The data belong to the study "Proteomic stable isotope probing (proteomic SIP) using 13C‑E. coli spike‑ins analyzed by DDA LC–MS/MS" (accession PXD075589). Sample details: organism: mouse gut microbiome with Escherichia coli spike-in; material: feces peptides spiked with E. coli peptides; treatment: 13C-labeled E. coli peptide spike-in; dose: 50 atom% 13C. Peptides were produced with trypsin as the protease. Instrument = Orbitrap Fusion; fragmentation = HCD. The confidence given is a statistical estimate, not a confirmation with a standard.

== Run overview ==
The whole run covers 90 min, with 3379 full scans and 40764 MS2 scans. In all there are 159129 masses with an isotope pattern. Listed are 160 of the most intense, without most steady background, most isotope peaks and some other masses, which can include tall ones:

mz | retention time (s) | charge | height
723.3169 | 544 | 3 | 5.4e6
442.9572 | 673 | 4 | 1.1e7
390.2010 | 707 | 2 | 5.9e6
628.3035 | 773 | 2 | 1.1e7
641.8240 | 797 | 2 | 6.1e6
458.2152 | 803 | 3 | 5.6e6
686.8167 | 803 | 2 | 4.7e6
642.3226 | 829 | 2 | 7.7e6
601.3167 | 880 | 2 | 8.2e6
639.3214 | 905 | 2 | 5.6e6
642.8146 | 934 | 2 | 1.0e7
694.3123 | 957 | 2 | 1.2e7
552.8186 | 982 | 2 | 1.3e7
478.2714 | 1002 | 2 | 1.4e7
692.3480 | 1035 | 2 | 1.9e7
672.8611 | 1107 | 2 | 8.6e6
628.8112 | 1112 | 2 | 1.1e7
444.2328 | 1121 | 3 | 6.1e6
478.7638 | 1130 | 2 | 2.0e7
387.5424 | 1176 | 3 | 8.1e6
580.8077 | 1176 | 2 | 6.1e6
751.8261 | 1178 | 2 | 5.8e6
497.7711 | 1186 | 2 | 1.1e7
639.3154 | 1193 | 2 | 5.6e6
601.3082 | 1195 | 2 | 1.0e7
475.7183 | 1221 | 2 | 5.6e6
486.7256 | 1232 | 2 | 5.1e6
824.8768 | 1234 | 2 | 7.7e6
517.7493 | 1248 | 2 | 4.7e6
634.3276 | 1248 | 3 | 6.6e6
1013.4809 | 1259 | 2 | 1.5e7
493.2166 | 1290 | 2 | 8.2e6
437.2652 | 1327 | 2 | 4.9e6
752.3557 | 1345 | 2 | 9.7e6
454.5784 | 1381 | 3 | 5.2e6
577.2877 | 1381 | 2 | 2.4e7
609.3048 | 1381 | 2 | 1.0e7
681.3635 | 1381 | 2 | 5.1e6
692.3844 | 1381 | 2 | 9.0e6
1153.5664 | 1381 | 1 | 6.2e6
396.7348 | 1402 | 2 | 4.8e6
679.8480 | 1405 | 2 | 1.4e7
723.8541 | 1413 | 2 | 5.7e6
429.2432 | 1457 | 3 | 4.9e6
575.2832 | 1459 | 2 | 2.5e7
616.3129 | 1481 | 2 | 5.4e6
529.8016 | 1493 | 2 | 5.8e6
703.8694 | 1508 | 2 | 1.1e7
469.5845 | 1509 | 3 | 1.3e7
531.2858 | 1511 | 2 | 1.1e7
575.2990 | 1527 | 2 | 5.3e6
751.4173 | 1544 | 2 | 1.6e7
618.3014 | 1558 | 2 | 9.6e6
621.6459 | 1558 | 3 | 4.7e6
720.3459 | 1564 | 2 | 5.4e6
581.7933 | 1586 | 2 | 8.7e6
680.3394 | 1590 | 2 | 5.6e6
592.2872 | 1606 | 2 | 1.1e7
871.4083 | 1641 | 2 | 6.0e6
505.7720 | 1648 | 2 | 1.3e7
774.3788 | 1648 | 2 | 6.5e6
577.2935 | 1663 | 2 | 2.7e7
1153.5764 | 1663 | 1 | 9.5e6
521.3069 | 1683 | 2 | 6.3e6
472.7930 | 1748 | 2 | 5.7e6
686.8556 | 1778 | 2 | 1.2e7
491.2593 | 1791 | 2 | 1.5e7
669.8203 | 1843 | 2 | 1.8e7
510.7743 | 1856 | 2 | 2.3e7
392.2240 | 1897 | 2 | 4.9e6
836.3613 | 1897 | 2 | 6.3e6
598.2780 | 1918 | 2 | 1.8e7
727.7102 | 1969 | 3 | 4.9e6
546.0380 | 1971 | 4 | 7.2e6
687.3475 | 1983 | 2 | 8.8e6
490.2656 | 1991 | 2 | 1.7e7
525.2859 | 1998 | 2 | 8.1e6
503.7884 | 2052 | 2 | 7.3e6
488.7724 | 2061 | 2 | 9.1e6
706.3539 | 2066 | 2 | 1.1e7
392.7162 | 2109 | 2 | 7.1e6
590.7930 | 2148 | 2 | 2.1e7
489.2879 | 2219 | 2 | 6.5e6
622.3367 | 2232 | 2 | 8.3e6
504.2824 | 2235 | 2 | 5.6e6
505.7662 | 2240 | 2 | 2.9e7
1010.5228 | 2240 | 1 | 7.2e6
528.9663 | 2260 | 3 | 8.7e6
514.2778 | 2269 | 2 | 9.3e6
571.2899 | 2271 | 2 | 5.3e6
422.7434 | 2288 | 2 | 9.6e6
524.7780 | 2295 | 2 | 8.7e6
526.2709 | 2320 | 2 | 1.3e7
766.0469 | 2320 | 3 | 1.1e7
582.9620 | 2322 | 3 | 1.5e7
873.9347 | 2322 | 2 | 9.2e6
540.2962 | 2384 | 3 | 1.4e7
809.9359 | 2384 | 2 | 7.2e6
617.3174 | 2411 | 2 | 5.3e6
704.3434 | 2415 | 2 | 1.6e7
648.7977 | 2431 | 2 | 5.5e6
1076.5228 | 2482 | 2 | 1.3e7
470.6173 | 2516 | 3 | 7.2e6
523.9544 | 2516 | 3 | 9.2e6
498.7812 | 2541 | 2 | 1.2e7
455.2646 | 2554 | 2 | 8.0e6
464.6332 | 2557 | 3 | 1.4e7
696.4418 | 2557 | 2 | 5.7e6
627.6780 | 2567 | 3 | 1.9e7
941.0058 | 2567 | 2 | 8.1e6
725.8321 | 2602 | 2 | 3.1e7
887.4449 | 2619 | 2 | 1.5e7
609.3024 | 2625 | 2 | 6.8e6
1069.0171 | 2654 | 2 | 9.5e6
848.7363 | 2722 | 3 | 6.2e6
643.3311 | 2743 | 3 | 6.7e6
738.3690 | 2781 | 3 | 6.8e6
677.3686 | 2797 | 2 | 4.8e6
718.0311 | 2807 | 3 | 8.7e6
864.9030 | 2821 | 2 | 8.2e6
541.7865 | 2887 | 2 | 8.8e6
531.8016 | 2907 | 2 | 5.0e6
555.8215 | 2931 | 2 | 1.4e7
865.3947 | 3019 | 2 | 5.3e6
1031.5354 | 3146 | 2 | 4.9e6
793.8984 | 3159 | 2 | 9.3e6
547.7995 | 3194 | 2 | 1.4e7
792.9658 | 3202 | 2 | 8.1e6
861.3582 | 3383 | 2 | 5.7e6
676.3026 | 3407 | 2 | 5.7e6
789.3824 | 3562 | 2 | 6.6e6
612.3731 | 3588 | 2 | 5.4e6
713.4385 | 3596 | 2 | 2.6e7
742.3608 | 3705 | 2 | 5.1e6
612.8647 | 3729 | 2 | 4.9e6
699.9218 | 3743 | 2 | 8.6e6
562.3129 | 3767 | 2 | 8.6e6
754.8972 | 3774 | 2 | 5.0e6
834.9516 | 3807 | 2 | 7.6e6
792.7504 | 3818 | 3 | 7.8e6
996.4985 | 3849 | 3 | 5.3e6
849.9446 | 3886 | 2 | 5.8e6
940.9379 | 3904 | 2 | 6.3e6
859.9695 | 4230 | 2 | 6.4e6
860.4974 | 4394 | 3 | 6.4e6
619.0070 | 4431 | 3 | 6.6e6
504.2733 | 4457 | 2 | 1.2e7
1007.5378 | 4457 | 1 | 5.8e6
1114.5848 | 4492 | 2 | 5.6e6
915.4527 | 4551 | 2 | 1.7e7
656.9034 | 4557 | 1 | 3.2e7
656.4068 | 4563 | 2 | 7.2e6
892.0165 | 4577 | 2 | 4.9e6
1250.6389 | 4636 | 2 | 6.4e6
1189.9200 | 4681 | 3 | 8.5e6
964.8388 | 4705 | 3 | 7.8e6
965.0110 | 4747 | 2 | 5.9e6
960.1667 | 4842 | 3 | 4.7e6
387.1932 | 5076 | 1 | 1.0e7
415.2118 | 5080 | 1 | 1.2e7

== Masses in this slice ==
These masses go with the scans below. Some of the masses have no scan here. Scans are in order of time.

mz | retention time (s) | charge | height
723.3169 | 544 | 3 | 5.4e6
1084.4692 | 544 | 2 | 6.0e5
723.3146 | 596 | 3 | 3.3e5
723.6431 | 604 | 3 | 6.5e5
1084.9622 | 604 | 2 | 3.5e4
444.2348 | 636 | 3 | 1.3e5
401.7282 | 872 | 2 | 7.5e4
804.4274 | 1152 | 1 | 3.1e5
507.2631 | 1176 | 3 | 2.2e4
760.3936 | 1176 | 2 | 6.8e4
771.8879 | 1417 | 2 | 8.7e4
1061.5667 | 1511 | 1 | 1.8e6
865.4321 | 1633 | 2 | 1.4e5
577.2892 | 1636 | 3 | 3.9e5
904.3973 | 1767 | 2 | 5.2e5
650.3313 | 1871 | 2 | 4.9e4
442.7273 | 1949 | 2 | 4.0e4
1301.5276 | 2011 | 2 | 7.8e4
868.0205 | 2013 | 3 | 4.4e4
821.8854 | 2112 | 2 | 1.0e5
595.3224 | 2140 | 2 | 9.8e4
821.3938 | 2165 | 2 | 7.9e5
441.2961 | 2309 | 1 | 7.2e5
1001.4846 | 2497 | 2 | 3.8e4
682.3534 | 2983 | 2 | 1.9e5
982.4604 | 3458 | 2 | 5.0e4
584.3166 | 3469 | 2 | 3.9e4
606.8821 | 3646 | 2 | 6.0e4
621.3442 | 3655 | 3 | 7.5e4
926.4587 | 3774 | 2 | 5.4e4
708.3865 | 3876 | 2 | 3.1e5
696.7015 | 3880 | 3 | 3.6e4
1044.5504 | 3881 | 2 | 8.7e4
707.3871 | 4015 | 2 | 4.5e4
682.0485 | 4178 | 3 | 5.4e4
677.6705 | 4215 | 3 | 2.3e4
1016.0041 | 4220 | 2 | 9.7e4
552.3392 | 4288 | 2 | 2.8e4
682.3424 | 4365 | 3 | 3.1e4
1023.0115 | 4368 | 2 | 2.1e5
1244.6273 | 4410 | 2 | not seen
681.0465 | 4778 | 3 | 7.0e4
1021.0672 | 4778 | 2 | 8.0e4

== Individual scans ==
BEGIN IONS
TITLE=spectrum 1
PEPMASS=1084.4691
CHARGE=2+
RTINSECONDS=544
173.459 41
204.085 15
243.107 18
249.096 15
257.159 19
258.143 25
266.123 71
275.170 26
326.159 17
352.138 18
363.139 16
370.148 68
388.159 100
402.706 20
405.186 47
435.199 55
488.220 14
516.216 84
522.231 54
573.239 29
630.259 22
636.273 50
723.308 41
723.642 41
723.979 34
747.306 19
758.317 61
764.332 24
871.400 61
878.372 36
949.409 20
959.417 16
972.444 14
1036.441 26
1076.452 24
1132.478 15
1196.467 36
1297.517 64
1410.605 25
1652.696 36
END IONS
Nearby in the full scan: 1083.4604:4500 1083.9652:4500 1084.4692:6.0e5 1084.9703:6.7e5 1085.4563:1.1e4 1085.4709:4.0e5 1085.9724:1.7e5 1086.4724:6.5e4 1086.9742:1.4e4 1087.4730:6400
Assignments:
y2 +QK: 275.170
y3 +C[+57.0215]: 435.199
y4 +S: 522.231
y5 +N: 636.273
y6 +Q: 764.332
y7 +N: 878.372
y8 +A: 949.409
y9 +S: 1036.441
y10 +C[+57.0215]: 1196.467
y11 +T: 1297.517
y12 +I: 1410.605
y15 +GGQ: 1652.696
y17 2+ +HQ: 959.417
b3 +YSH: 388.159
b4 +Q: 516.216
b5 +G: 573.239
b6 +G: 630.259
b7 +Q: 758.317
b8 +I: 871.400
b9 +T: 972.444
b10 +C[+57.0215]: 1132.478
y2-H2O: 257.159
y2-NH3: 258.143
y6-NH3: 747.306
b3-H2O: 370.148
a4: 488.220
NQ internal: 243.107
HQ internal: 266.123
Putative peptide: YSHQGGQITC[+57.0215]SANQNSC[+57.0215]QK - 0.99

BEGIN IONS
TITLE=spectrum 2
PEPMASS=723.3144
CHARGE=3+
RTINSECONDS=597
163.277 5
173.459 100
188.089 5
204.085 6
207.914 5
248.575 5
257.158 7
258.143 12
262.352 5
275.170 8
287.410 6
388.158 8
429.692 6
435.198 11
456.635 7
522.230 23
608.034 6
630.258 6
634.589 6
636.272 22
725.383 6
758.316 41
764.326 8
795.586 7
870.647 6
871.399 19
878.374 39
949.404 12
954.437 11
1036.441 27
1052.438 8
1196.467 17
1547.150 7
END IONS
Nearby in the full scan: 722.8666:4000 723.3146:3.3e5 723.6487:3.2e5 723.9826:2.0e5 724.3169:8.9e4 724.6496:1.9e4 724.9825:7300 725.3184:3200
The same neutral mass as scan 1, in a different charge state. Shared peaks include that scan's y3, y4, y5, y6, y7, y8, y9 and y10.
Assignments:
y2 +QK: 275.170
y3 +C[+57.0215]: 435.198
y4 +S: 522.230
y5 +N: 636.272
y6 +Q: 764.326
y7 +N: 878.374
y8 +A: 949.404
y9 +S: 1036.441
y10 +C[+57.0215]: 1196.467
b3 +YSH: 388.158
b6 +QGG: 630.258
b7 +Q: 758.316
b8 +I: 871.399
y2-H2O: 257.158
y2-NH3: 258.143
b9-H2O: 954.437
Putative peptide: YSHQGGQITC[+57.0215]SANQNSC[+57.0215]QK - 0.99

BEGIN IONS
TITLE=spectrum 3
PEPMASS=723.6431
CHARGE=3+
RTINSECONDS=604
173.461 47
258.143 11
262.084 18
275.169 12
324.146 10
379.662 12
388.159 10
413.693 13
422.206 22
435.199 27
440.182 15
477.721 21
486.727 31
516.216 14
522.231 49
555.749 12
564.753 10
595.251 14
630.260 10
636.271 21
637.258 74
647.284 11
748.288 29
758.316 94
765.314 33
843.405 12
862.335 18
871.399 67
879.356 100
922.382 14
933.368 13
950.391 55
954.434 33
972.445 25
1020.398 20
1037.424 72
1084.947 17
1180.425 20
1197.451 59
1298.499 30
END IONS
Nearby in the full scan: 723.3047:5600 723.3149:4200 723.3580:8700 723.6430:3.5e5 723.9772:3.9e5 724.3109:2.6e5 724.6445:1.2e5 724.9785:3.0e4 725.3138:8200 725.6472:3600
Compared with scan 1, this peptide measures about 0.98 Da heavier. Recurring here: scan 1's b4, b6, b7, b8, b9, y2, y3 and y4. Moved by the same mass: that scan's y5 to 637.258, y6 to 765.314, y7 to 879.356, y8 to 950.391, y9 to 1037.424.
Assignments:
y2 +QK: 275.169
y3 +C[+57.0215]: 435.199
y4 +S: 522.231
y5 +N[+0.9840]: 637.258
y6 +Q: 765.314
y7 +N: 879.356
y7 2+: 440.182
y8 +A: 950.391
y9 +S: 1037.424
y10 +C[+57.0215]: 1197.451
y11 +T: 1298.499
b3 +YSH: 388.159
b4 +Q: 516.216
b6 +GG: 630.260
b7 +Q: 758.316
b7 2+: 379.662
b8 +I: 871.399
b9 +T: 972.445
b9 2+: 486.727
y2-NH3: 258.143
y6-NH3: 748.288
y7-NH3: 862.335
y8-NH3: 933.368
y9-NH3: 1020.398
y10-NH3: 1180.425
b9-H2O: 954.434
b9-H2O 2+: 477.721
a8: 843.405
parent 2+: 1084.947
TC[+57.0215] internal: 262.084
Putative peptide: YSHQGGQITC[+57.0215]SANQN[+0.9840]SC[+57.0215]QK - 0.90 / YSHQGGQITC[+57.0215]SANQ[+0.9840]NSC[+57.0215]QK - 0.05
The peaks do not settle the modification site.

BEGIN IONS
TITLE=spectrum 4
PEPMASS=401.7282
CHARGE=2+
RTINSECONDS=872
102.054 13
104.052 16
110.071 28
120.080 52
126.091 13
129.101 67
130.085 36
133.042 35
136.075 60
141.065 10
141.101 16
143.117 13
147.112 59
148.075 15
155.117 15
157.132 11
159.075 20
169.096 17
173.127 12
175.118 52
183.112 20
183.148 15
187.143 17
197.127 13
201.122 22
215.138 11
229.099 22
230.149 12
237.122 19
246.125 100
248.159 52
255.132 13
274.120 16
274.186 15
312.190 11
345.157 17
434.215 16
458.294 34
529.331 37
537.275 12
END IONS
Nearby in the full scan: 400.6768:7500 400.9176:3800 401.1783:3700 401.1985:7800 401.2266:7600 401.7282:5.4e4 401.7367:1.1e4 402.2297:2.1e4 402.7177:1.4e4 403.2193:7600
Assignments:
y1 +K: 147.112
y2 +T: 248.159
y4 +PI: 458.294
y5 +A: 529.331
b2 +C[+57.0215]L: 274.120
b3 +A: 345.157
y1-H2O: 129.101
y1-NH3: 130.085
y2-H2O: 230.149
a1: 133.042
a2: 246.125
PIT internal: 312.190
Putative peptide: C[+57.0215]LAPITK - 0.95

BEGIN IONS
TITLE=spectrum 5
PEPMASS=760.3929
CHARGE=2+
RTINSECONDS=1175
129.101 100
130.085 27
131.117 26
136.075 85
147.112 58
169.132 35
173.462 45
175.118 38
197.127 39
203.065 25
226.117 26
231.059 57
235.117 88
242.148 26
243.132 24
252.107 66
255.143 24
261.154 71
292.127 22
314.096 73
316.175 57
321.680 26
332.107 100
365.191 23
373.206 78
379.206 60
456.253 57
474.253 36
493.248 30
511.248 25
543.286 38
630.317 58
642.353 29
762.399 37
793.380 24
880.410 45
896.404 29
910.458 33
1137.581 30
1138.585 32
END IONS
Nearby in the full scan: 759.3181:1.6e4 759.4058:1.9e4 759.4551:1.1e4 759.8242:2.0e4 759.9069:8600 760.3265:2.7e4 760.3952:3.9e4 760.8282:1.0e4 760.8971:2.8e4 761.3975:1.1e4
Assignments:
y1 +K: 147.112
y3 +PE: 373.206
y4 +T: 474.253
b2 +HP: 235.117
y1-H2O: 129.101
y1-NH3: 130.085
y4-H2O: 456.253
b3-H2O: 316.175
Putative peptide: HPVIAEGNIDTPEK - 0.90

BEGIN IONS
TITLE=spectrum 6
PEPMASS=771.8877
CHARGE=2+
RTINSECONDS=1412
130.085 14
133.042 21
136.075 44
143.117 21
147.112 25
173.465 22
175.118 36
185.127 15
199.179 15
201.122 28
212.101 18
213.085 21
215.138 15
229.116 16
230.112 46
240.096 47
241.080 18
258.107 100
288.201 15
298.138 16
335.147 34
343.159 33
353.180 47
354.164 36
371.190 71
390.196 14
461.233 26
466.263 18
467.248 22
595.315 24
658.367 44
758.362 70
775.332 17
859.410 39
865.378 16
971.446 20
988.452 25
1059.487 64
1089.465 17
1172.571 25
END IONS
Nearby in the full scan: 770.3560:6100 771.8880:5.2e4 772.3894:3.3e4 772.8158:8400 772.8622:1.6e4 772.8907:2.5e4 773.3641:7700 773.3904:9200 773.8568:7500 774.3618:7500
Assignments:
y1 +K: 147.112
y3 +NE: 390.196
y4 +A: 461.233
y7 +PAE: 758.362
y8 +T: 859.410
y9 +E: 988.452
y10 +A: 1059.487
y11 +I: 1172.571
b2 +QE: 258.107
b3 +I: 371.190
y1-NH3: 130.085
b2-H2O: 240.096
b2-NH3: 241.080
b3-H2O: 353.180
b3-NH3: 354.164
b4-H2O: 466.263
b4-NH3: 467.248
a2: 230.112
IA internal: 185.127
PAE internal: 298.138
Putative peptide: QEIIAETPAEANEK - 0.99

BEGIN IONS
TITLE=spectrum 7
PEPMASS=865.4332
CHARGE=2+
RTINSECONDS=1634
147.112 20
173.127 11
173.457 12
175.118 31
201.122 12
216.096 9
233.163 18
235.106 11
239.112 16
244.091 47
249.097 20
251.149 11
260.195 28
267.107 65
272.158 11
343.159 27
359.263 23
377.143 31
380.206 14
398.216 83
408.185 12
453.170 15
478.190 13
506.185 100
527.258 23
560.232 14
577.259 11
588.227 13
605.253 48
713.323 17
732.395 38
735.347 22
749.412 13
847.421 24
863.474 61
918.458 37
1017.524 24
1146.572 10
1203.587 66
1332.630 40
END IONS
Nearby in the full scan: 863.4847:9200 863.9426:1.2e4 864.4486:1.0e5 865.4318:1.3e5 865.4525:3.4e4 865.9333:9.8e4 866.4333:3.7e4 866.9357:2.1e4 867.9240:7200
Assignments:
y1 +R: 175.118
y6: 732.395
y7 +D: 847.421
y8 +A: 918.458
y9 +V: 1017.524
y10 +E: 1146.572
y11 +G: 1203.587
y12 +E: 1332.630
y13 2+ +H: 735.347
b3 +FLH: 398.216
b4 +E: 527.258
b6 +GE: 713.323
b3-H2O: 380.206
a2: 233.163
TN internal: 216.096
HE-CO internal: 239.112
HE-H2O internal: 249.097
LH internal: 251.149
HE internal: 267.107
HEGE internal: 453.170
Putative peptide: FLHEGEVADTQTNLR - 0.99

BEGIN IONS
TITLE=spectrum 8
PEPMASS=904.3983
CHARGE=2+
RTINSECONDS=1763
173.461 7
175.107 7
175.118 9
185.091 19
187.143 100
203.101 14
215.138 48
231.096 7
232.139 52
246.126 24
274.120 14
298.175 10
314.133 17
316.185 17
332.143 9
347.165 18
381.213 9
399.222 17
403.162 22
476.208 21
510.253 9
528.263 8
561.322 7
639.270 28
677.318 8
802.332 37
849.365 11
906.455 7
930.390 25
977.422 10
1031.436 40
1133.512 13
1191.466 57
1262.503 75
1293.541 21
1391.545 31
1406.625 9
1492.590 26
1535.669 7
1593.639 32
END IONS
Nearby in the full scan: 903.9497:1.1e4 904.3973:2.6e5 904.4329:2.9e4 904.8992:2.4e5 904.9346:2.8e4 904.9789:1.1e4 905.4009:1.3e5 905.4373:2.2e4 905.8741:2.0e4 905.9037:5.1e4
Assignments:
y1 +R: 175.118
y2 +G: 232.139
y3 +D: 347.165
y4 +E: 476.208
y5 +Y: 639.270
y6 +Y: 802.332
y7 +Q: 930.390
y8 +T: 1031.436
y9 +C[+57.0215]: 1191.466
y10 +A: 1262.503
y11 +E: 1391.545
y12 +T: 1492.590
y13 +T: 1593.639
b2 +TI: 215.138
b3 +T: 316.185
b3-H2O: 298.175
b4-H2O: 399.222
b5-H2O: 528.263
a2: 187.143
TT-CO internal: 175.107
TT-H2O internal: 185.091
TT internal: 203.101
TE internal: 231.096
TTE-H2O internal: 314.133
TTE internal: 332.143
Putative peptide: TITTEAC[+57.0215]TQYYEDGR - 0.99

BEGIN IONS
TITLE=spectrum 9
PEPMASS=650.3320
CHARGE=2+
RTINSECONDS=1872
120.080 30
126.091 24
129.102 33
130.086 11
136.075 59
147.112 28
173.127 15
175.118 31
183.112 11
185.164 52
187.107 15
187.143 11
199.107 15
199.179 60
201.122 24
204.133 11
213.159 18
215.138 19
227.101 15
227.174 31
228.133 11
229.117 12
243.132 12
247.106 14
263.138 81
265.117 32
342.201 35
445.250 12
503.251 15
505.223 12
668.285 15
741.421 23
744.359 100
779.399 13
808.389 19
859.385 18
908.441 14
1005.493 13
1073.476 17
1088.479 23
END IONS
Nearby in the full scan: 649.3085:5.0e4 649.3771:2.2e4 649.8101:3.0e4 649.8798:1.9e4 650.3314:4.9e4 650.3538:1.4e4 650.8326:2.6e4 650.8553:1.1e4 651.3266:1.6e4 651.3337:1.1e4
Assignments:
y1 +R: 175.118
y7: 744.359
y8 +D: 859.385
y10 +DV: 1073.476
b2 +LL: 227.174
b3 +D: 342.201
a2: 199.179
Putative peptide: LLDVDPGEATNR - 0.85 / another sequence or form - 0.15

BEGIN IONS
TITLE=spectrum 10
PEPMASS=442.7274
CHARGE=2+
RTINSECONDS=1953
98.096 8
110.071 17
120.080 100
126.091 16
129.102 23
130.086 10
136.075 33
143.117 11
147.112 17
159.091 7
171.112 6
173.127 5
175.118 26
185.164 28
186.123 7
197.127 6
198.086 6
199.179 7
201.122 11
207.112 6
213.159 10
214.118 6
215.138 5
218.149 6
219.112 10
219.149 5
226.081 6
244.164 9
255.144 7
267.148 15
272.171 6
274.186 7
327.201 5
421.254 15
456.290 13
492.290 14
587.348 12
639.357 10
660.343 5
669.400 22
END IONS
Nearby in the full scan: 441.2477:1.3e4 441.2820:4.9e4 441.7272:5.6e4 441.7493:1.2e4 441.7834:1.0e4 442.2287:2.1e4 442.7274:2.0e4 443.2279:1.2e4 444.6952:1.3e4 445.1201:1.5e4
Assignments:
y1 +R: 175.118
y2 +V: 274.186
y3 +F: 421.254
y4 +A: 492.290
y5 +F: 639.357
b2-H2O: 226.081
F immonium: 120.080
Putative peptide: QDFAFVR with an M+2 precursor - 0.90

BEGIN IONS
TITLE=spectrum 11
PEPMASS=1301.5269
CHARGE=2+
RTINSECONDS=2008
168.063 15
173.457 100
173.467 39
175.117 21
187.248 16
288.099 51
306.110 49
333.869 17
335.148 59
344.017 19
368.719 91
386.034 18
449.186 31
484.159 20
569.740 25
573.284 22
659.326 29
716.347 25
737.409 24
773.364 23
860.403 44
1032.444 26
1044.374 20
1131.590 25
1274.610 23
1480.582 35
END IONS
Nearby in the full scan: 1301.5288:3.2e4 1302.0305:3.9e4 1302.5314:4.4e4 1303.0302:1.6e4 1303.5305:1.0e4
Assignments:
y1 +R: 175.117
y2 +C[+57.0215]: 335.148
y3 +N: 449.186
y5 +PL: 659.326
y6 +G: 716.347
y7 +G: 773.364
y8 +S: 860.403
y10 +GD: 1032.444
y14: 1480.582
b3 +SSM: 306.110
b3-H2O: 288.099
Putative peptide: SSMVC[+57.0215]AGGDGVTSSC[+57.0215]NGDSGGPLNC[+57.0215]R - 0.90

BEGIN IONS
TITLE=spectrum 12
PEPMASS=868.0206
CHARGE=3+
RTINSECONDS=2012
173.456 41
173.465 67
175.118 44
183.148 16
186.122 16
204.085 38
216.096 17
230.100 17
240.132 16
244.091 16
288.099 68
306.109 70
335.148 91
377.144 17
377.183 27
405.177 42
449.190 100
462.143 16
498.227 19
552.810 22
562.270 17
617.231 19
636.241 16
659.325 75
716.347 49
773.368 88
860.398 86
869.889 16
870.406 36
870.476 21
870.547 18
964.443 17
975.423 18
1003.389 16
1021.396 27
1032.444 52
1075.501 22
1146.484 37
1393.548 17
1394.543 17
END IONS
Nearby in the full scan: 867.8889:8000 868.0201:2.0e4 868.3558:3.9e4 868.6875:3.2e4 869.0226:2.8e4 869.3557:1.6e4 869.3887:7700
Same neutral mass as scan 11, at another charge and at about the same time. Recurring here: scan 11's y1, y2, y3, y5, y6, y7, y8 and y10.
Assignments:
y1 +R: 175.118
y2 +C[+57.0215]: 335.148
y3 +N: 449.190
y4 +L: 562.270
y5 +P: 659.325
y6 +G: 716.347
y7 +G: 773.368
y8 +S: 860.398
y9 +D: 975.423
y10 +G: 1032.444
y11 +N: 1146.484
y13 +SC[+57.0215]: 1393.548
b3 +SSM: 306.109
b4 +V: 405.177
b6 +C[+57.0215]A: 636.241
b11: 1021.396
b3-H2O: 288.099
b11-H2O: 1003.389
a4: 377.183
y13 iso1: 1394.543
Putative peptide: SSMVC[+57.0215]AGGDGVTSSC[+57.0215]NGDSGGPLNC[+57.0215]R - 0.99

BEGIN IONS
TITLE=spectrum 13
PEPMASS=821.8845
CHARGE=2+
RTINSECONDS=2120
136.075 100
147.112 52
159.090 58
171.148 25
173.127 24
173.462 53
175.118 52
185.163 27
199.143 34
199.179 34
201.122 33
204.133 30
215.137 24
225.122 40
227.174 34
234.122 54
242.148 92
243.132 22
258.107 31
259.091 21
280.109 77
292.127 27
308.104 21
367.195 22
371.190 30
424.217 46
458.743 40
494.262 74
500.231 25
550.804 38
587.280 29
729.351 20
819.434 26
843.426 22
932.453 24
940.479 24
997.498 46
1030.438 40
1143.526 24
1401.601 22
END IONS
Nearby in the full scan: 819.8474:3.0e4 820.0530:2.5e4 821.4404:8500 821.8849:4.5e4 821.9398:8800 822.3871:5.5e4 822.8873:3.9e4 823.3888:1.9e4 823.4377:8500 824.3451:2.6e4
Assignments:
y1 +K: 147.112
y2 +G: 204.133
y3 +Y: 367.195
y4 +G: 424.217
y5 +Y: 587.280
y10: 1030.438
y11 +L: 1143.526
y13 +EE: 1401.601
b2 +IQ: 242.148
b3 +E: 371.190
b4 +E: 500.231
b2-NH3: 225.122
DAA internal: 258.107
Y immonium: 136.075
Putative peptide: IQEELGDAAQ[+0.9840]YGYGK - 0.90

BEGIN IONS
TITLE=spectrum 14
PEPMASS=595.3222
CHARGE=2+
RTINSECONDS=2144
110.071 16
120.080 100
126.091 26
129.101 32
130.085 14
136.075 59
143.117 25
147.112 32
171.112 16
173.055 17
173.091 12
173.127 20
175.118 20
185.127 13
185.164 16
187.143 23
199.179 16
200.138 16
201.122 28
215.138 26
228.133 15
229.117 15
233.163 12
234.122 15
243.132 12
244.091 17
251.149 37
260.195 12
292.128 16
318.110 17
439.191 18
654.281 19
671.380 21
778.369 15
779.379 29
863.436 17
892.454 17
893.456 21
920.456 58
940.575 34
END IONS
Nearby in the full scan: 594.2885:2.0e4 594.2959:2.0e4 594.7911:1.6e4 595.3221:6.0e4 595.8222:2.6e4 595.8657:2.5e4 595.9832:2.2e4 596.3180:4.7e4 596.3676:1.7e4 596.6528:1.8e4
Assignments:
y1 +R: 175.118
y8: 863.436
y9 +G: 920.456
a2: 129.101
Putative peptide: VGIGGGSIC[+57.0215]ITR - 0.90

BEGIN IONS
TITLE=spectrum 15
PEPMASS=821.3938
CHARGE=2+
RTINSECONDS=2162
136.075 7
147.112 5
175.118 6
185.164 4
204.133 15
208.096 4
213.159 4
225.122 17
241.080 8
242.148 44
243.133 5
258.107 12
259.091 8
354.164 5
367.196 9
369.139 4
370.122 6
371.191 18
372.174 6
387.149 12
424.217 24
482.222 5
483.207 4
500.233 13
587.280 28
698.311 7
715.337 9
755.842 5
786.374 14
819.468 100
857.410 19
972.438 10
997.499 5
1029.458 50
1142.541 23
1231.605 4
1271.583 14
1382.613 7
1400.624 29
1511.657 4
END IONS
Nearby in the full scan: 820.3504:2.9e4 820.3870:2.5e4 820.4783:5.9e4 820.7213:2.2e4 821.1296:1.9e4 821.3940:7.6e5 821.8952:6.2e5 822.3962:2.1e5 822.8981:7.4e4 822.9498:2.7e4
Compared with scan 13, the neutral mass is about 0.98 Da lighter. Shared peaks include scan 13's b2, b3, b4, y1, y2, y3, y4 and y5. Shifted by that mass: that scan's y10 to 1029.458, y11 to 1142.541, y13 to 1400.624.
Assignments:
y1 +K: 147.112
y2 +G: 204.133
y3 +Y: 367.196
y4 +G: 424.217
y5 +Y: 587.280
y6 +Q: 715.337
y7 +A: 786.374
y8 +A: 857.410
y9 +D: 972.438
y10 +G: 1029.458
y11 +L: 1142.541
y12 +E: 1271.583
y13 +E: 1400.624
b2 +IQ: 242.148
b3 +E: 371.191
b4 +E: 500.233
y6-NH3: 698.311
y13-H2O: 1382.613
y14-NH3: 1511.657
y14-H2O 2+: 755.842
b2-NH3: 225.122
b3-NH3: 354.164
b4-H2O: 482.222
b4-NH3: 483.207
EE-H2O internal: 241.080
EL internal: 243.133
QE internal: 258.107
EE internal: 259.091
QEE-H2O internal: 369.139
EEL internal: 372.174
QEE internal: 387.149
Y immonium: 136.075
Putative peptide: IQEELGDAAQYGYGK - 0.99

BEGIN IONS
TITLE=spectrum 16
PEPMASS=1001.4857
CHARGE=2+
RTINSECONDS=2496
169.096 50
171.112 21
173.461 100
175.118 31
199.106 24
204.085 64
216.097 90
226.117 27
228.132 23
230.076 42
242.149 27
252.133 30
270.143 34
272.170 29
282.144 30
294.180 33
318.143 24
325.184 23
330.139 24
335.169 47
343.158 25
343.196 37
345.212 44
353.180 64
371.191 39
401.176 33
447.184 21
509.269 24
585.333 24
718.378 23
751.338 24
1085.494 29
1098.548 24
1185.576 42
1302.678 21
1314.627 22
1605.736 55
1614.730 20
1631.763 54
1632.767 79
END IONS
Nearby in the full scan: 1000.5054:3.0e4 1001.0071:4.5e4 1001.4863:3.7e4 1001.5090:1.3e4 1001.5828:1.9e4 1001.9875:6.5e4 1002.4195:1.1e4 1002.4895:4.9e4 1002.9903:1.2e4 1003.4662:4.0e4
Assignments:
y2 +FK: 294.180
y4 +SQ: 509.269
y9: 1098.548
y10 +S: 1185.576
y11 +E: 1314.627
y14 +PGY: 1631.763
b2 +AP: 169.096
b3 +T: 270.143
b4 +T: 371.191
y14-NH3: 1614.730
b3-H2O: 252.133
b4-H2O: 353.180
a3: 242.149
a4: 343.196
PGY internal: 318.143
PGYE internal: 447.184
y14 iso1: 1632.767
Putative peptide: APTTPGYESGYLQQSQFK - 0.90

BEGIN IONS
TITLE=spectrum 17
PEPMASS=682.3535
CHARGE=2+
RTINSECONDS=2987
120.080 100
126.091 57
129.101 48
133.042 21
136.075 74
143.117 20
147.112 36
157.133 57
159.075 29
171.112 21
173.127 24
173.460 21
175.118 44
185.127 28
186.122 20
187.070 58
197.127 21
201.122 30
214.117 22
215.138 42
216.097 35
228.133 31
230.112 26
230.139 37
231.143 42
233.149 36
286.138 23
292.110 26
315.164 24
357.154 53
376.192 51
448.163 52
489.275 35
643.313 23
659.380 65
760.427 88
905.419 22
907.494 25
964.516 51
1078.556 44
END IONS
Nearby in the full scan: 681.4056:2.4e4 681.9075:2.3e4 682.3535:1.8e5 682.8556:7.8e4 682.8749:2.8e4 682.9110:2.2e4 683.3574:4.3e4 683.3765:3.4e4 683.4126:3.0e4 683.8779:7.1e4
Assignments:
y1 +R: 175.118
y4 +GSG: 376.192
y5 +L: 489.275
y7 +GL: 659.380
y8 +T: 760.427
y9 +F: 907.494
y10 +G: 964.516
y11 +N: 1078.556
b2 +GE: 187.070
b3 +V: 286.138
a2: 159.075
LGSG internal: 315.164
F immonium: 120.080
Putative peptide: GEVNGFTGLLGSGR - 0.99

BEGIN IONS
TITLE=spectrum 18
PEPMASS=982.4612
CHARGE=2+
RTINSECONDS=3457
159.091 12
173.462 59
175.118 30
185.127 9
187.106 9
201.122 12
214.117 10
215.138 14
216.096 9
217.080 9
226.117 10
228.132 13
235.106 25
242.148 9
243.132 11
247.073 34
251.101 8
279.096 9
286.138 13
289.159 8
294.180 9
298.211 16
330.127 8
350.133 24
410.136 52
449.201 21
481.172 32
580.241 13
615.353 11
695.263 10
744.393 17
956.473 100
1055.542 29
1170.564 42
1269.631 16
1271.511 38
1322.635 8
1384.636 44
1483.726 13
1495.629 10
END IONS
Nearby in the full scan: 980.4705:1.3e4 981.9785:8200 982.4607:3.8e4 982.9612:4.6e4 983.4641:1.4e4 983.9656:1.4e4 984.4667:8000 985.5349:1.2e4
Assignments:
y1 +R: 175.118
y2 +N: 289.159
y5 +NIV: 615.353
y6 +E: 744.393
y8 +PD: 956.473
y9 +V: 1055.542
y10 +D: 1170.564
y11 +V: 1269.631
y13 +VD: 1483.726
b2 +MD: 247.073
b3 +Y: 410.136
b4 +A: 481.172
b5 +V: 580.241
b6 +D: 695.263
VN internal: 214.117
NI internal: 228.132
YA internal: 235.106
DY-CO internal: 251.101
DY internal: 279.096
AVD internal: 286.138
DVD internal: 330.127
DYA internal: 350.133
DYAV internal: 449.201
Putative peptide: MDYAVDVDVPDENIVNR - 0.99

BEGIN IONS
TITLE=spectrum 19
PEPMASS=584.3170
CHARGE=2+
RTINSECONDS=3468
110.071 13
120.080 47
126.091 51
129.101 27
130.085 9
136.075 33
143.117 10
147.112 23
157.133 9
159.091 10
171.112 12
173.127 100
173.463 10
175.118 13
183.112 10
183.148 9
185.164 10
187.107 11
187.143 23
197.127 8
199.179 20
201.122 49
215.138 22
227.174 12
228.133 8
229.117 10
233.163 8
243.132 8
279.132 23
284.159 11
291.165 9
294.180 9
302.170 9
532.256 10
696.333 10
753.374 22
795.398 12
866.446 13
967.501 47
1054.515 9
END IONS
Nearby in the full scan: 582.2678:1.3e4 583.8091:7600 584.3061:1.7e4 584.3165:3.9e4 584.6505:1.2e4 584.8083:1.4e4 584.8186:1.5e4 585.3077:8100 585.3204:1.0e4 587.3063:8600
Assignments:
y1 +K: 147.112
y3 +GS: 291.165
y7: 753.374
y9 +TL: 967.501
b2 +TV: 201.122
b3 +T: 302.170
y1-H2O: 129.101
y1-NH3: 130.085
b2-H2O: 183.112
b3-H2O: 284.159
a2: 173.127
LG-CO internal: 143.117
LG internal: 171.112
TL-CO internal: 187.143
TL-H2O internal: 197.127
TL internal: 215.138
F immonium: 120.080
Putative peptide: TVTLSDFLGSK - 0.99

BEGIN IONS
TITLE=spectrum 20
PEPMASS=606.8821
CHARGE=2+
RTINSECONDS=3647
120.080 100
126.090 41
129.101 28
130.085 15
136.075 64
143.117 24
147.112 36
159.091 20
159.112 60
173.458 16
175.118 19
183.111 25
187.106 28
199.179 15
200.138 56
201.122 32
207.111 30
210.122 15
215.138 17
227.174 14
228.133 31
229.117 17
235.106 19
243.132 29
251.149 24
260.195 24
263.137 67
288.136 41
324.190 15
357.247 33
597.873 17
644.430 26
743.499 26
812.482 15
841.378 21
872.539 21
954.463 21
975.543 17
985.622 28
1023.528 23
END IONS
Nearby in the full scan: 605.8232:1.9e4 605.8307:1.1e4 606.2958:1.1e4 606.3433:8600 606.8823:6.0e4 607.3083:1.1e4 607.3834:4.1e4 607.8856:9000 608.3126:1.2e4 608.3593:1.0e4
Assignments:
y1 +K: 147.112
y2 +L: 260.195
y6: 644.430
y7 +V: 743.499
y8 +E: 872.539
y9 +L: 985.622
b2 +QV: 228.133
y1-H2O: 129.101
y1-NH3: 130.085
b2-H2O: 210.122
b3-NH3: 324.190
a2: 200.138
parent-H2O 2+: 597.873
Putative peptide: QVLEVTALVLK - 0.99

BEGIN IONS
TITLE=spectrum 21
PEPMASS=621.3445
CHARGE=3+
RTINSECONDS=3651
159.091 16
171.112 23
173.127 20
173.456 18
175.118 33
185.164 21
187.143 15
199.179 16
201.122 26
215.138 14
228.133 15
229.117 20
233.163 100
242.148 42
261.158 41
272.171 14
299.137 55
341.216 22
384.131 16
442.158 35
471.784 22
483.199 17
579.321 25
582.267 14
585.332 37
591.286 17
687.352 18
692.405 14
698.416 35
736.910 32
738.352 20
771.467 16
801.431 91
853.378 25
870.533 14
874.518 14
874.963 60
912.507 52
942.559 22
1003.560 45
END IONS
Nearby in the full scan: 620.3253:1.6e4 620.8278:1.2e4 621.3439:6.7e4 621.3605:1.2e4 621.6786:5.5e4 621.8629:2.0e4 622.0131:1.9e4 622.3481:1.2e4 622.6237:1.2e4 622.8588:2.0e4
Assignments: nothing assigned
Putative peptide: none found
Part of the spectrum fits: DHMVVTSELDFGNSWK/3 at m/z 622.29, with b3 384.131, b4 483.199, b5 582.267, y5 591.286, y6 738.352, y7 853.378

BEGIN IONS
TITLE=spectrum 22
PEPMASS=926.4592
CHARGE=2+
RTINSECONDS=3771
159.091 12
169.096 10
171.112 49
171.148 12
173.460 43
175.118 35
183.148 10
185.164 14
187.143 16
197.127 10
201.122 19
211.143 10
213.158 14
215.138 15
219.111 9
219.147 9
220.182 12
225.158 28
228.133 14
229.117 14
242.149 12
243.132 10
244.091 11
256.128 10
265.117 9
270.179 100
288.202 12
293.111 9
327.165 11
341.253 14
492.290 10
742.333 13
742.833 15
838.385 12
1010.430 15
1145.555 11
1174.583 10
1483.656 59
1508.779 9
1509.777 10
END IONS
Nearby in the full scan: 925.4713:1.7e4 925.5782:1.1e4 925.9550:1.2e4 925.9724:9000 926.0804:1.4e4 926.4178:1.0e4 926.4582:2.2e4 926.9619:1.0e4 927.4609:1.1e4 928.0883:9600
Assignments:
y1 +R: 175.118
y2 +L: 288.202
y4 +GF: 492.290
y7 +C[+57.0215]GE: 838.385
y9 +GD: 1010.430
y14: 1483.656
y14 2+: 742.333
b2 +VA: 171.112
b3 +V: 270.179
VP internal: 197.127
AF internal: 219.111
GEG internal: 244.091
PGT internal: 256.128
PGTA internal: 327.165
y14 2+ iso1: 742.833
Putative peptide: VAVVPGTAFGDC[+57.0215]GEGFLR - 0.90

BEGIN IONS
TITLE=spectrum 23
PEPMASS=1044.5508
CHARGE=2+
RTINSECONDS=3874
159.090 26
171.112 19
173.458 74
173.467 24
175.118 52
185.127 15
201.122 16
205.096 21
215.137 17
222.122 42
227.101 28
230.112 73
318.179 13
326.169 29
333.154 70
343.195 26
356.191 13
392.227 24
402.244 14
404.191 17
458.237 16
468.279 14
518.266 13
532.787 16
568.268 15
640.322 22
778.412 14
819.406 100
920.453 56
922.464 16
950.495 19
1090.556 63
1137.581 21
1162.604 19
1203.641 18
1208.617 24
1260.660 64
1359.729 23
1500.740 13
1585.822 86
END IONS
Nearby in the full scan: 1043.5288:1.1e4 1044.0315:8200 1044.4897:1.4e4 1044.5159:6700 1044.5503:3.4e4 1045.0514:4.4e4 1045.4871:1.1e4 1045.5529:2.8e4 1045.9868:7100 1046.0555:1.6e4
Assignments:
y1 +R: 175.118
y5: 518.266
y8 +PGF: 819.406
y9 +T: 920.453
y11 +GI: 1090.556
y12 +L: 1203.641
y13 +G: 1260.660
y14 +V: 1359.729
y16 +PE: 1585.822
b2 +AV: 171.112
b3 +F: 318.179
FG internal: 205.096
IT internal: 215.137
PE internal: 227.101
TQ internal: 230.112
PEV internal: 326.169
FGQ internal: 333.154
Putative peptide: AVFGQPEVGLGITPGFGGTQR - 0.99

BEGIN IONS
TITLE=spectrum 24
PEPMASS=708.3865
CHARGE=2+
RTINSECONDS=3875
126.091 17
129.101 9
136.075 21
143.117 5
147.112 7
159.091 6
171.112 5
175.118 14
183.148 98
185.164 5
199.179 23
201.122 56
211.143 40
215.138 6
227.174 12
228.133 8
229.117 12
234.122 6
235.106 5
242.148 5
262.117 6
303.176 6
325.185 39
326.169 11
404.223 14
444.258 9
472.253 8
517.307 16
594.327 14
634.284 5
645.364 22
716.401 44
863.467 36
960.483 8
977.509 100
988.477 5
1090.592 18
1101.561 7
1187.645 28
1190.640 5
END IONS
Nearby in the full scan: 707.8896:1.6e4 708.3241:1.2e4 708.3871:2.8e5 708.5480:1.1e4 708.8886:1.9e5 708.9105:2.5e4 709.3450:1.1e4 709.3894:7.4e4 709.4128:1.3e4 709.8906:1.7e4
Assignments:
y1 +R: 175.118
y2 +Q: 303.176
y3 +T: 404.223
y4 +L: 517.307
y5 +Q: 645.364
y6 +A: 716.401
y7 +F: 863.467
y8 +N: 977.509
y9 +I: 1090.592
y10 +P: 1187.645
y10 2+: 594.327
b2 +DI: 229.117
b3 +P: 326.169
y8-NH3: 960.483
a2: 201.122
IP-CO internal: 183.148
IP internal: 211.143
LT internal: 215.138
IN internal: 228.133
NF-CO internal: 234.122
QL internal: 242.148
NF internal: 262.117
PIN internal: 325.185
PINF internal: 472.253
Putative peptide: DIPINFAQLTQR - 0.99

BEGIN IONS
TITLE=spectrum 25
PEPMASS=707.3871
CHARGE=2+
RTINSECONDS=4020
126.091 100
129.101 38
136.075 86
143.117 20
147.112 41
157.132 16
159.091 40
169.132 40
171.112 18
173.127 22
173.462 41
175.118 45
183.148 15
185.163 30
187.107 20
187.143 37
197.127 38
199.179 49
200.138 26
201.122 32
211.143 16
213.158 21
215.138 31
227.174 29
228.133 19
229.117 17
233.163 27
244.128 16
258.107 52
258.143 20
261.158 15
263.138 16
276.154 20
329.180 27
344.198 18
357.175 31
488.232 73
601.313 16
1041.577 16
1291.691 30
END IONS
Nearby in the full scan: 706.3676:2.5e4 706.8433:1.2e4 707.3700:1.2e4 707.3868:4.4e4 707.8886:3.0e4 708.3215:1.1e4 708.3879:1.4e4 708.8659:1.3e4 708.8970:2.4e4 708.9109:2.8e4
Assignments:
y1 +K: 147.112
y2 +E: 276.154
y4 +PD: 488.232
y5 +I: 601.313
b3 +AAD: 258.107
b4 +V: 357.175
y1-H2O: 129.101
y2-H2O: 258.143
a4: 329.180
Putative peptide: AADVIMVLIPDEK - 0.99

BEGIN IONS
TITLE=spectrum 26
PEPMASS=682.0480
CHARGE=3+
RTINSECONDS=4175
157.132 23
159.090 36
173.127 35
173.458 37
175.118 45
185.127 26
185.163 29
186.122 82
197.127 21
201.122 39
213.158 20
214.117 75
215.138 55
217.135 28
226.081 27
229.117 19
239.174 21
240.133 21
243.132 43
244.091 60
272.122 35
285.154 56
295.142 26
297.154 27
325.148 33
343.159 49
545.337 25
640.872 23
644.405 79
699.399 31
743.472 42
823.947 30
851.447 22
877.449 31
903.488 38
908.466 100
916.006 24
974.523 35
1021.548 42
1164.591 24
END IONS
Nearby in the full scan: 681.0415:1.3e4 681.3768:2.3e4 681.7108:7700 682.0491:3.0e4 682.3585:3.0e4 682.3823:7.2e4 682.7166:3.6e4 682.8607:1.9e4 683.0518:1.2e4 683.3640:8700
Assignments: nothing assigned
Putative peptide: no peptide assigned

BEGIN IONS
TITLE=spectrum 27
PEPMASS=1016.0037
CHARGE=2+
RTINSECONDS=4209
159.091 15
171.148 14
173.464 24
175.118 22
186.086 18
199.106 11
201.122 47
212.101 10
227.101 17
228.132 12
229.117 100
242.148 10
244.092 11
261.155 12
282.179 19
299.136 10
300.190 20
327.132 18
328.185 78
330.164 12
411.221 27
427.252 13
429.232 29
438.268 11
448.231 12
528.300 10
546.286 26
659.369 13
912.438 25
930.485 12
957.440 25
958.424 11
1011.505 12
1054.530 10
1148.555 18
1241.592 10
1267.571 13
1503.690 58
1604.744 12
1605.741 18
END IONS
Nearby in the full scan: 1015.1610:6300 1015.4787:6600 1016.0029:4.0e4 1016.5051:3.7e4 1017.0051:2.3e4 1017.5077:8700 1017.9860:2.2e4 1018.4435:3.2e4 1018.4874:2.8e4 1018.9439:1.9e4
Assignments:
y2 +NK: 261.155
y5 +GDL: 546.286
y6 +I: 659.369
y9 +GDV: 930.485
y11 +SM: 1148.555
y14 +PEE: 1503.690
y15 +T: 1604.744
b2 +VE: 229.117
b3 +V: 328.185
b4 +V: 427.252
b5 +T: 528.300
a2: 201.122
a3: 300.190
TP internal: 199.106
PE internal: 227.101
LN internal: 228.132
EVVT internal: 429.232
y15 iso1: 1605.741
Putative peptide: VEVVTPEESMGDVIGDLNK - 0.99

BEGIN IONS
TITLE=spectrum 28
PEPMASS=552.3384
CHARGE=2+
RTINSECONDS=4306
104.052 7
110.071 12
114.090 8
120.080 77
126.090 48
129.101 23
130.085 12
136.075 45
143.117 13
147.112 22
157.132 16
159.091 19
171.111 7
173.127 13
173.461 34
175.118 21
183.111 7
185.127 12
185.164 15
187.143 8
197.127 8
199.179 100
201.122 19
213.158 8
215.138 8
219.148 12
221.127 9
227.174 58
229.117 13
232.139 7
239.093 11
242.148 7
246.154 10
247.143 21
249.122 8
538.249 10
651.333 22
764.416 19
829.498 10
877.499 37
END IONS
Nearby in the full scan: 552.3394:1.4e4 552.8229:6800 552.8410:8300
Assignments:
y1 +K: 147.112
y4 +DFE: 538.249
y5 +L: 651.333
y6 +L: 764.416
y7 +L: 877.499
b2 +LI: 227.174
y1-H2O: 129.101
y1-NH3: 130.085
a2: 199.179
LD-CO internal: 201.122
LD internal: 229.117
F immonium: 120.080
Putative peptide: LILLLDFEK - 0.99

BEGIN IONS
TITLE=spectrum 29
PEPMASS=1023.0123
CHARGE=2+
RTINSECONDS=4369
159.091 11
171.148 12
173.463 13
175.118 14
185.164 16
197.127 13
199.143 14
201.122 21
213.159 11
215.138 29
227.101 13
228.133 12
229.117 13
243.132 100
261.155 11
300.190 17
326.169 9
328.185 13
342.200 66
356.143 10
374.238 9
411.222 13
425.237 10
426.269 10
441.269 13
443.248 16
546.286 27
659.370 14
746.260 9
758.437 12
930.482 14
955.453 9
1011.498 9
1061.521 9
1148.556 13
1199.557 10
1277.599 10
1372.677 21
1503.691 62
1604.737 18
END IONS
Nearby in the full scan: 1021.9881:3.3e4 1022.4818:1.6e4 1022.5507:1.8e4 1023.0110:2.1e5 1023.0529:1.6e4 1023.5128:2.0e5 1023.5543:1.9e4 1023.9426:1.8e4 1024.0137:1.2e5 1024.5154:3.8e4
Relative to scan 27, the neutral mass is about 14.02 Da heavier. Shared peaks include that scan's y2, y5, y6, y9, y11, y14 and y15. Moved by the same mass: that scan's b2 to 243.132, b3 to 342.200, b4 to 441.269.
Assignments:
y2 +NK: 261.155
y3 +L: 374.238
y5 +GD: 546.286
y6 +I: 659.370
y7 +V: 758.437
y9 +GD: 930.482
y10 +M: 1061.521
y11 +S: 1148.556
y12 +E: 1277.599
y14 +PE: 1503.691
y15 +T: 1604.737
b2 +VE[+14.0157]: 243.132
b3 +V: 342.200
b4 +V: 441.269
a2: 215.138
VV-CO internal: 171.148
VI-CO internal: 185.164
VV internal: 199.143
VT internal: 201.122
VI internal: 213.159
PE internal: 227.101
LN internal: 228.133
DL internal: 229.117
VVT internal: 300.190
DVI internal: 328.185
PEE internal: 356.143
E[+14.0157]VVT internal: 443.248
Putative peptide: VE[+14.0157]VVTPEESMGDVIGDLNK - 0.85 / another sequence or form - 0.15

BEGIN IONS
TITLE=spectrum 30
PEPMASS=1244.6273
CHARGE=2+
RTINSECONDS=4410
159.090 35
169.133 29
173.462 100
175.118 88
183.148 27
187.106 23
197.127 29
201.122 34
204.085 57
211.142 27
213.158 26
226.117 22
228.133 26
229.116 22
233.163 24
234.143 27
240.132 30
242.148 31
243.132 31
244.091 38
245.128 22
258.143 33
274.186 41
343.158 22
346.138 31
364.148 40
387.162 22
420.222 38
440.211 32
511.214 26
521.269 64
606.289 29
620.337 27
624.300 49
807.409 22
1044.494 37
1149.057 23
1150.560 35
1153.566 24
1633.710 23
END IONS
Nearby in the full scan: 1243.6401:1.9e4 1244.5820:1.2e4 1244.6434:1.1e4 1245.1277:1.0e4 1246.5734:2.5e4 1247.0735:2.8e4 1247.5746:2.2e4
Assignments: nothing assigned
Putative peptide: none found

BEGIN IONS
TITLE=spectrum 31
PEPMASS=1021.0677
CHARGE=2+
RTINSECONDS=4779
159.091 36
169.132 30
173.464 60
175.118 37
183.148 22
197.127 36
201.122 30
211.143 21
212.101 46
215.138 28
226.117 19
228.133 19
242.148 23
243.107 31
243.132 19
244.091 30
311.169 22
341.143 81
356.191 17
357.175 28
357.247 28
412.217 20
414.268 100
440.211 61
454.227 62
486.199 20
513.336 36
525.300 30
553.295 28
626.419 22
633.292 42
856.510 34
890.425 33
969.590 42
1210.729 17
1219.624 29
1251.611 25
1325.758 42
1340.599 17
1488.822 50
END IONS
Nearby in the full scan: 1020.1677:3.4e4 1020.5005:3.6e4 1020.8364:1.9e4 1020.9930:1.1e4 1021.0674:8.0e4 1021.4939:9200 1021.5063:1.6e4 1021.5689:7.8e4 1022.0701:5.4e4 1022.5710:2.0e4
Assignments:
y3 +PIK: 357.247
y4 +G: 414.268
y5 +V: 513.336
y6 +L: 626.419
y8 +TE: 856.510
y9 +L: 969.590
y11 +QI: 1210.729
y12 +D: 1325.758
y13 +Y: 1488.822
b2 +VP: 197.127
b3 +N: 311.169
b4 +E: 440.211
b5 +L: 553.295
a2: 169.132
a4: 412.217
a5: 525.300
PNE internal: 341.143
NEL internal: 357.175
PNEL internal: 454.227
Putative peptide: VPNELYDQILTELVGPIK - 0.99

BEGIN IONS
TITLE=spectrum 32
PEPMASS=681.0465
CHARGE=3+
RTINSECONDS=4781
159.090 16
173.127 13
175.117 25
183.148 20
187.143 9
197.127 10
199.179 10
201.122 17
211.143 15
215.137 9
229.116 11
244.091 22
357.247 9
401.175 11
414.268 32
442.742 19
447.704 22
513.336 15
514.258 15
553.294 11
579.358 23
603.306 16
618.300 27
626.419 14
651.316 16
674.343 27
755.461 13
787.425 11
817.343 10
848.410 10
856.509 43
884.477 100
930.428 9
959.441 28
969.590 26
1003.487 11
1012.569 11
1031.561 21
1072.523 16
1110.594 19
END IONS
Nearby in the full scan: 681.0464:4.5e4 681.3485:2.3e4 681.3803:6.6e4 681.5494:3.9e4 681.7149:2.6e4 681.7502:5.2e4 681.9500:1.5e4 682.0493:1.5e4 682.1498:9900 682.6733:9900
Same neutral mass as scan 31, at another charge and at about the same time. Shared peaks include scan 31's b2, b5, y3, y4, y5, y6, y8 and y9.
Assignments:
y3 +PIK: 357.247
y4 +G: 414.268
y5 +V: 513.336
y6 +L: 626.419
y7 +E: 755.461
y8 +T: 856.509
y9 +L: 969.590
b2 +VP: 197.127
b5 +NEL: 553.294
b8 +YDQ: 959.441
b9 +I: 1072.523
Putative peptide: VPNELYDQILTELVGPIK - 0.99

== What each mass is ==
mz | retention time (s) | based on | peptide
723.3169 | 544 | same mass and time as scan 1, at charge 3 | YSHQGGQITC[+57.0215]SANQNSC[+57.0215]QK
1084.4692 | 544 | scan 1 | YSHQGGQITC[+57.0215]SANQNSC[+57.0215]QK
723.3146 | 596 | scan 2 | YSHQGGQITC[+57.0215]SANQNSC[+57.0215]QK
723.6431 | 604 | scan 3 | YSHQGGQITC[+57.0215]SANQN[+0.9840]SC[+57.0215]QK (site uncertain)
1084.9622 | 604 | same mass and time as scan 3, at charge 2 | YSHQGGQITC[+57.0215]SANQN[+0.9840]SC[+57.0215]QK (site uncertain)
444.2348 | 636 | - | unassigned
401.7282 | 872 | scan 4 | C[+57.0215]LAPITK
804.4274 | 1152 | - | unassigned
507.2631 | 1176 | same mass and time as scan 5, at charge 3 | HPVIAEGNIDTPEK
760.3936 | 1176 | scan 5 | HPVIAEGNIDTPEK
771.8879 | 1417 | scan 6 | QEIIAETPAEANEK
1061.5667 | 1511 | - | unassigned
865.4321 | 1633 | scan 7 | FLHEGEVADTQTNLR
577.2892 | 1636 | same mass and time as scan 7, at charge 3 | FLHEGEVADTQTNLR
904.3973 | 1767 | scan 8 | TITTEAC[+57.0215]TQYYEDGR
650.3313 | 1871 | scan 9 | LLDVDPGEATNR
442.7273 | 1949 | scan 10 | QDFAFVR with an M+2 precursor
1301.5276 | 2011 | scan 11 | SSMVC[+57.0215]AGGDGVTSSC[+57.0215]NGDSGGPLNC[+57.0215]R
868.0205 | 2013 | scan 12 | SSMVC[+57.0215]AGGDGVTSSC[+57.0215]NGDSGGPLNC[+57.0215]R
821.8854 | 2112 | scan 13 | IQEELGDAAQ[+0.9840]YGYGK
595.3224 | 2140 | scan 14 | VGIGGGSIC[+57.0215]ITR
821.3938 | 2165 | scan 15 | IQEELGDAAQYGYGK
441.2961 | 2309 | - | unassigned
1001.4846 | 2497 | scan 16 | APTTPGYESGYLQQSQFK
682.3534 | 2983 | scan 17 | GEVNGFTGLLGSGR
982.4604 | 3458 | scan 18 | MDYAVDVDVPDENIVNR
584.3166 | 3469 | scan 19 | TVTLSDFLGSK
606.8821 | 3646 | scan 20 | QVLEVTALVLK
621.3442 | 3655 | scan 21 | unassigned
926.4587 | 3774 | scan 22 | VAVVPGTAFGDC[+57.0215]GEGFLR
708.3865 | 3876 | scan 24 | DIPINFAQLTQR
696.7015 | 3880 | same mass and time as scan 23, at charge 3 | AVFGQPEVGLGITPGFGGTQR
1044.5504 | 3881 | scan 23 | AVFGQPEVGLGITPGFGGTQR
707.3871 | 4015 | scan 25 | AADVIMVLIPDEK
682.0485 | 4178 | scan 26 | unassigned
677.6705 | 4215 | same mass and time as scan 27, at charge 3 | VEVVTPEESMGDVIGDLNK
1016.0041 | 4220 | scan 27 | VEVVTPEESMGDVIGDLNK
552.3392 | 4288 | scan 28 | LILLLDFEK
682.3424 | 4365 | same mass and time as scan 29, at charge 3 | VE[+14.0157]VVTPEESMGDVIGDLNK
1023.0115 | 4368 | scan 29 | VE[+14.0157]VVTPEESMGDVIGDLNK
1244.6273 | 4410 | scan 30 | unassigned
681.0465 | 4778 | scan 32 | VPNELYDQILTELVGPIK
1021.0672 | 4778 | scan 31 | VPNELYDQILTELVGPIK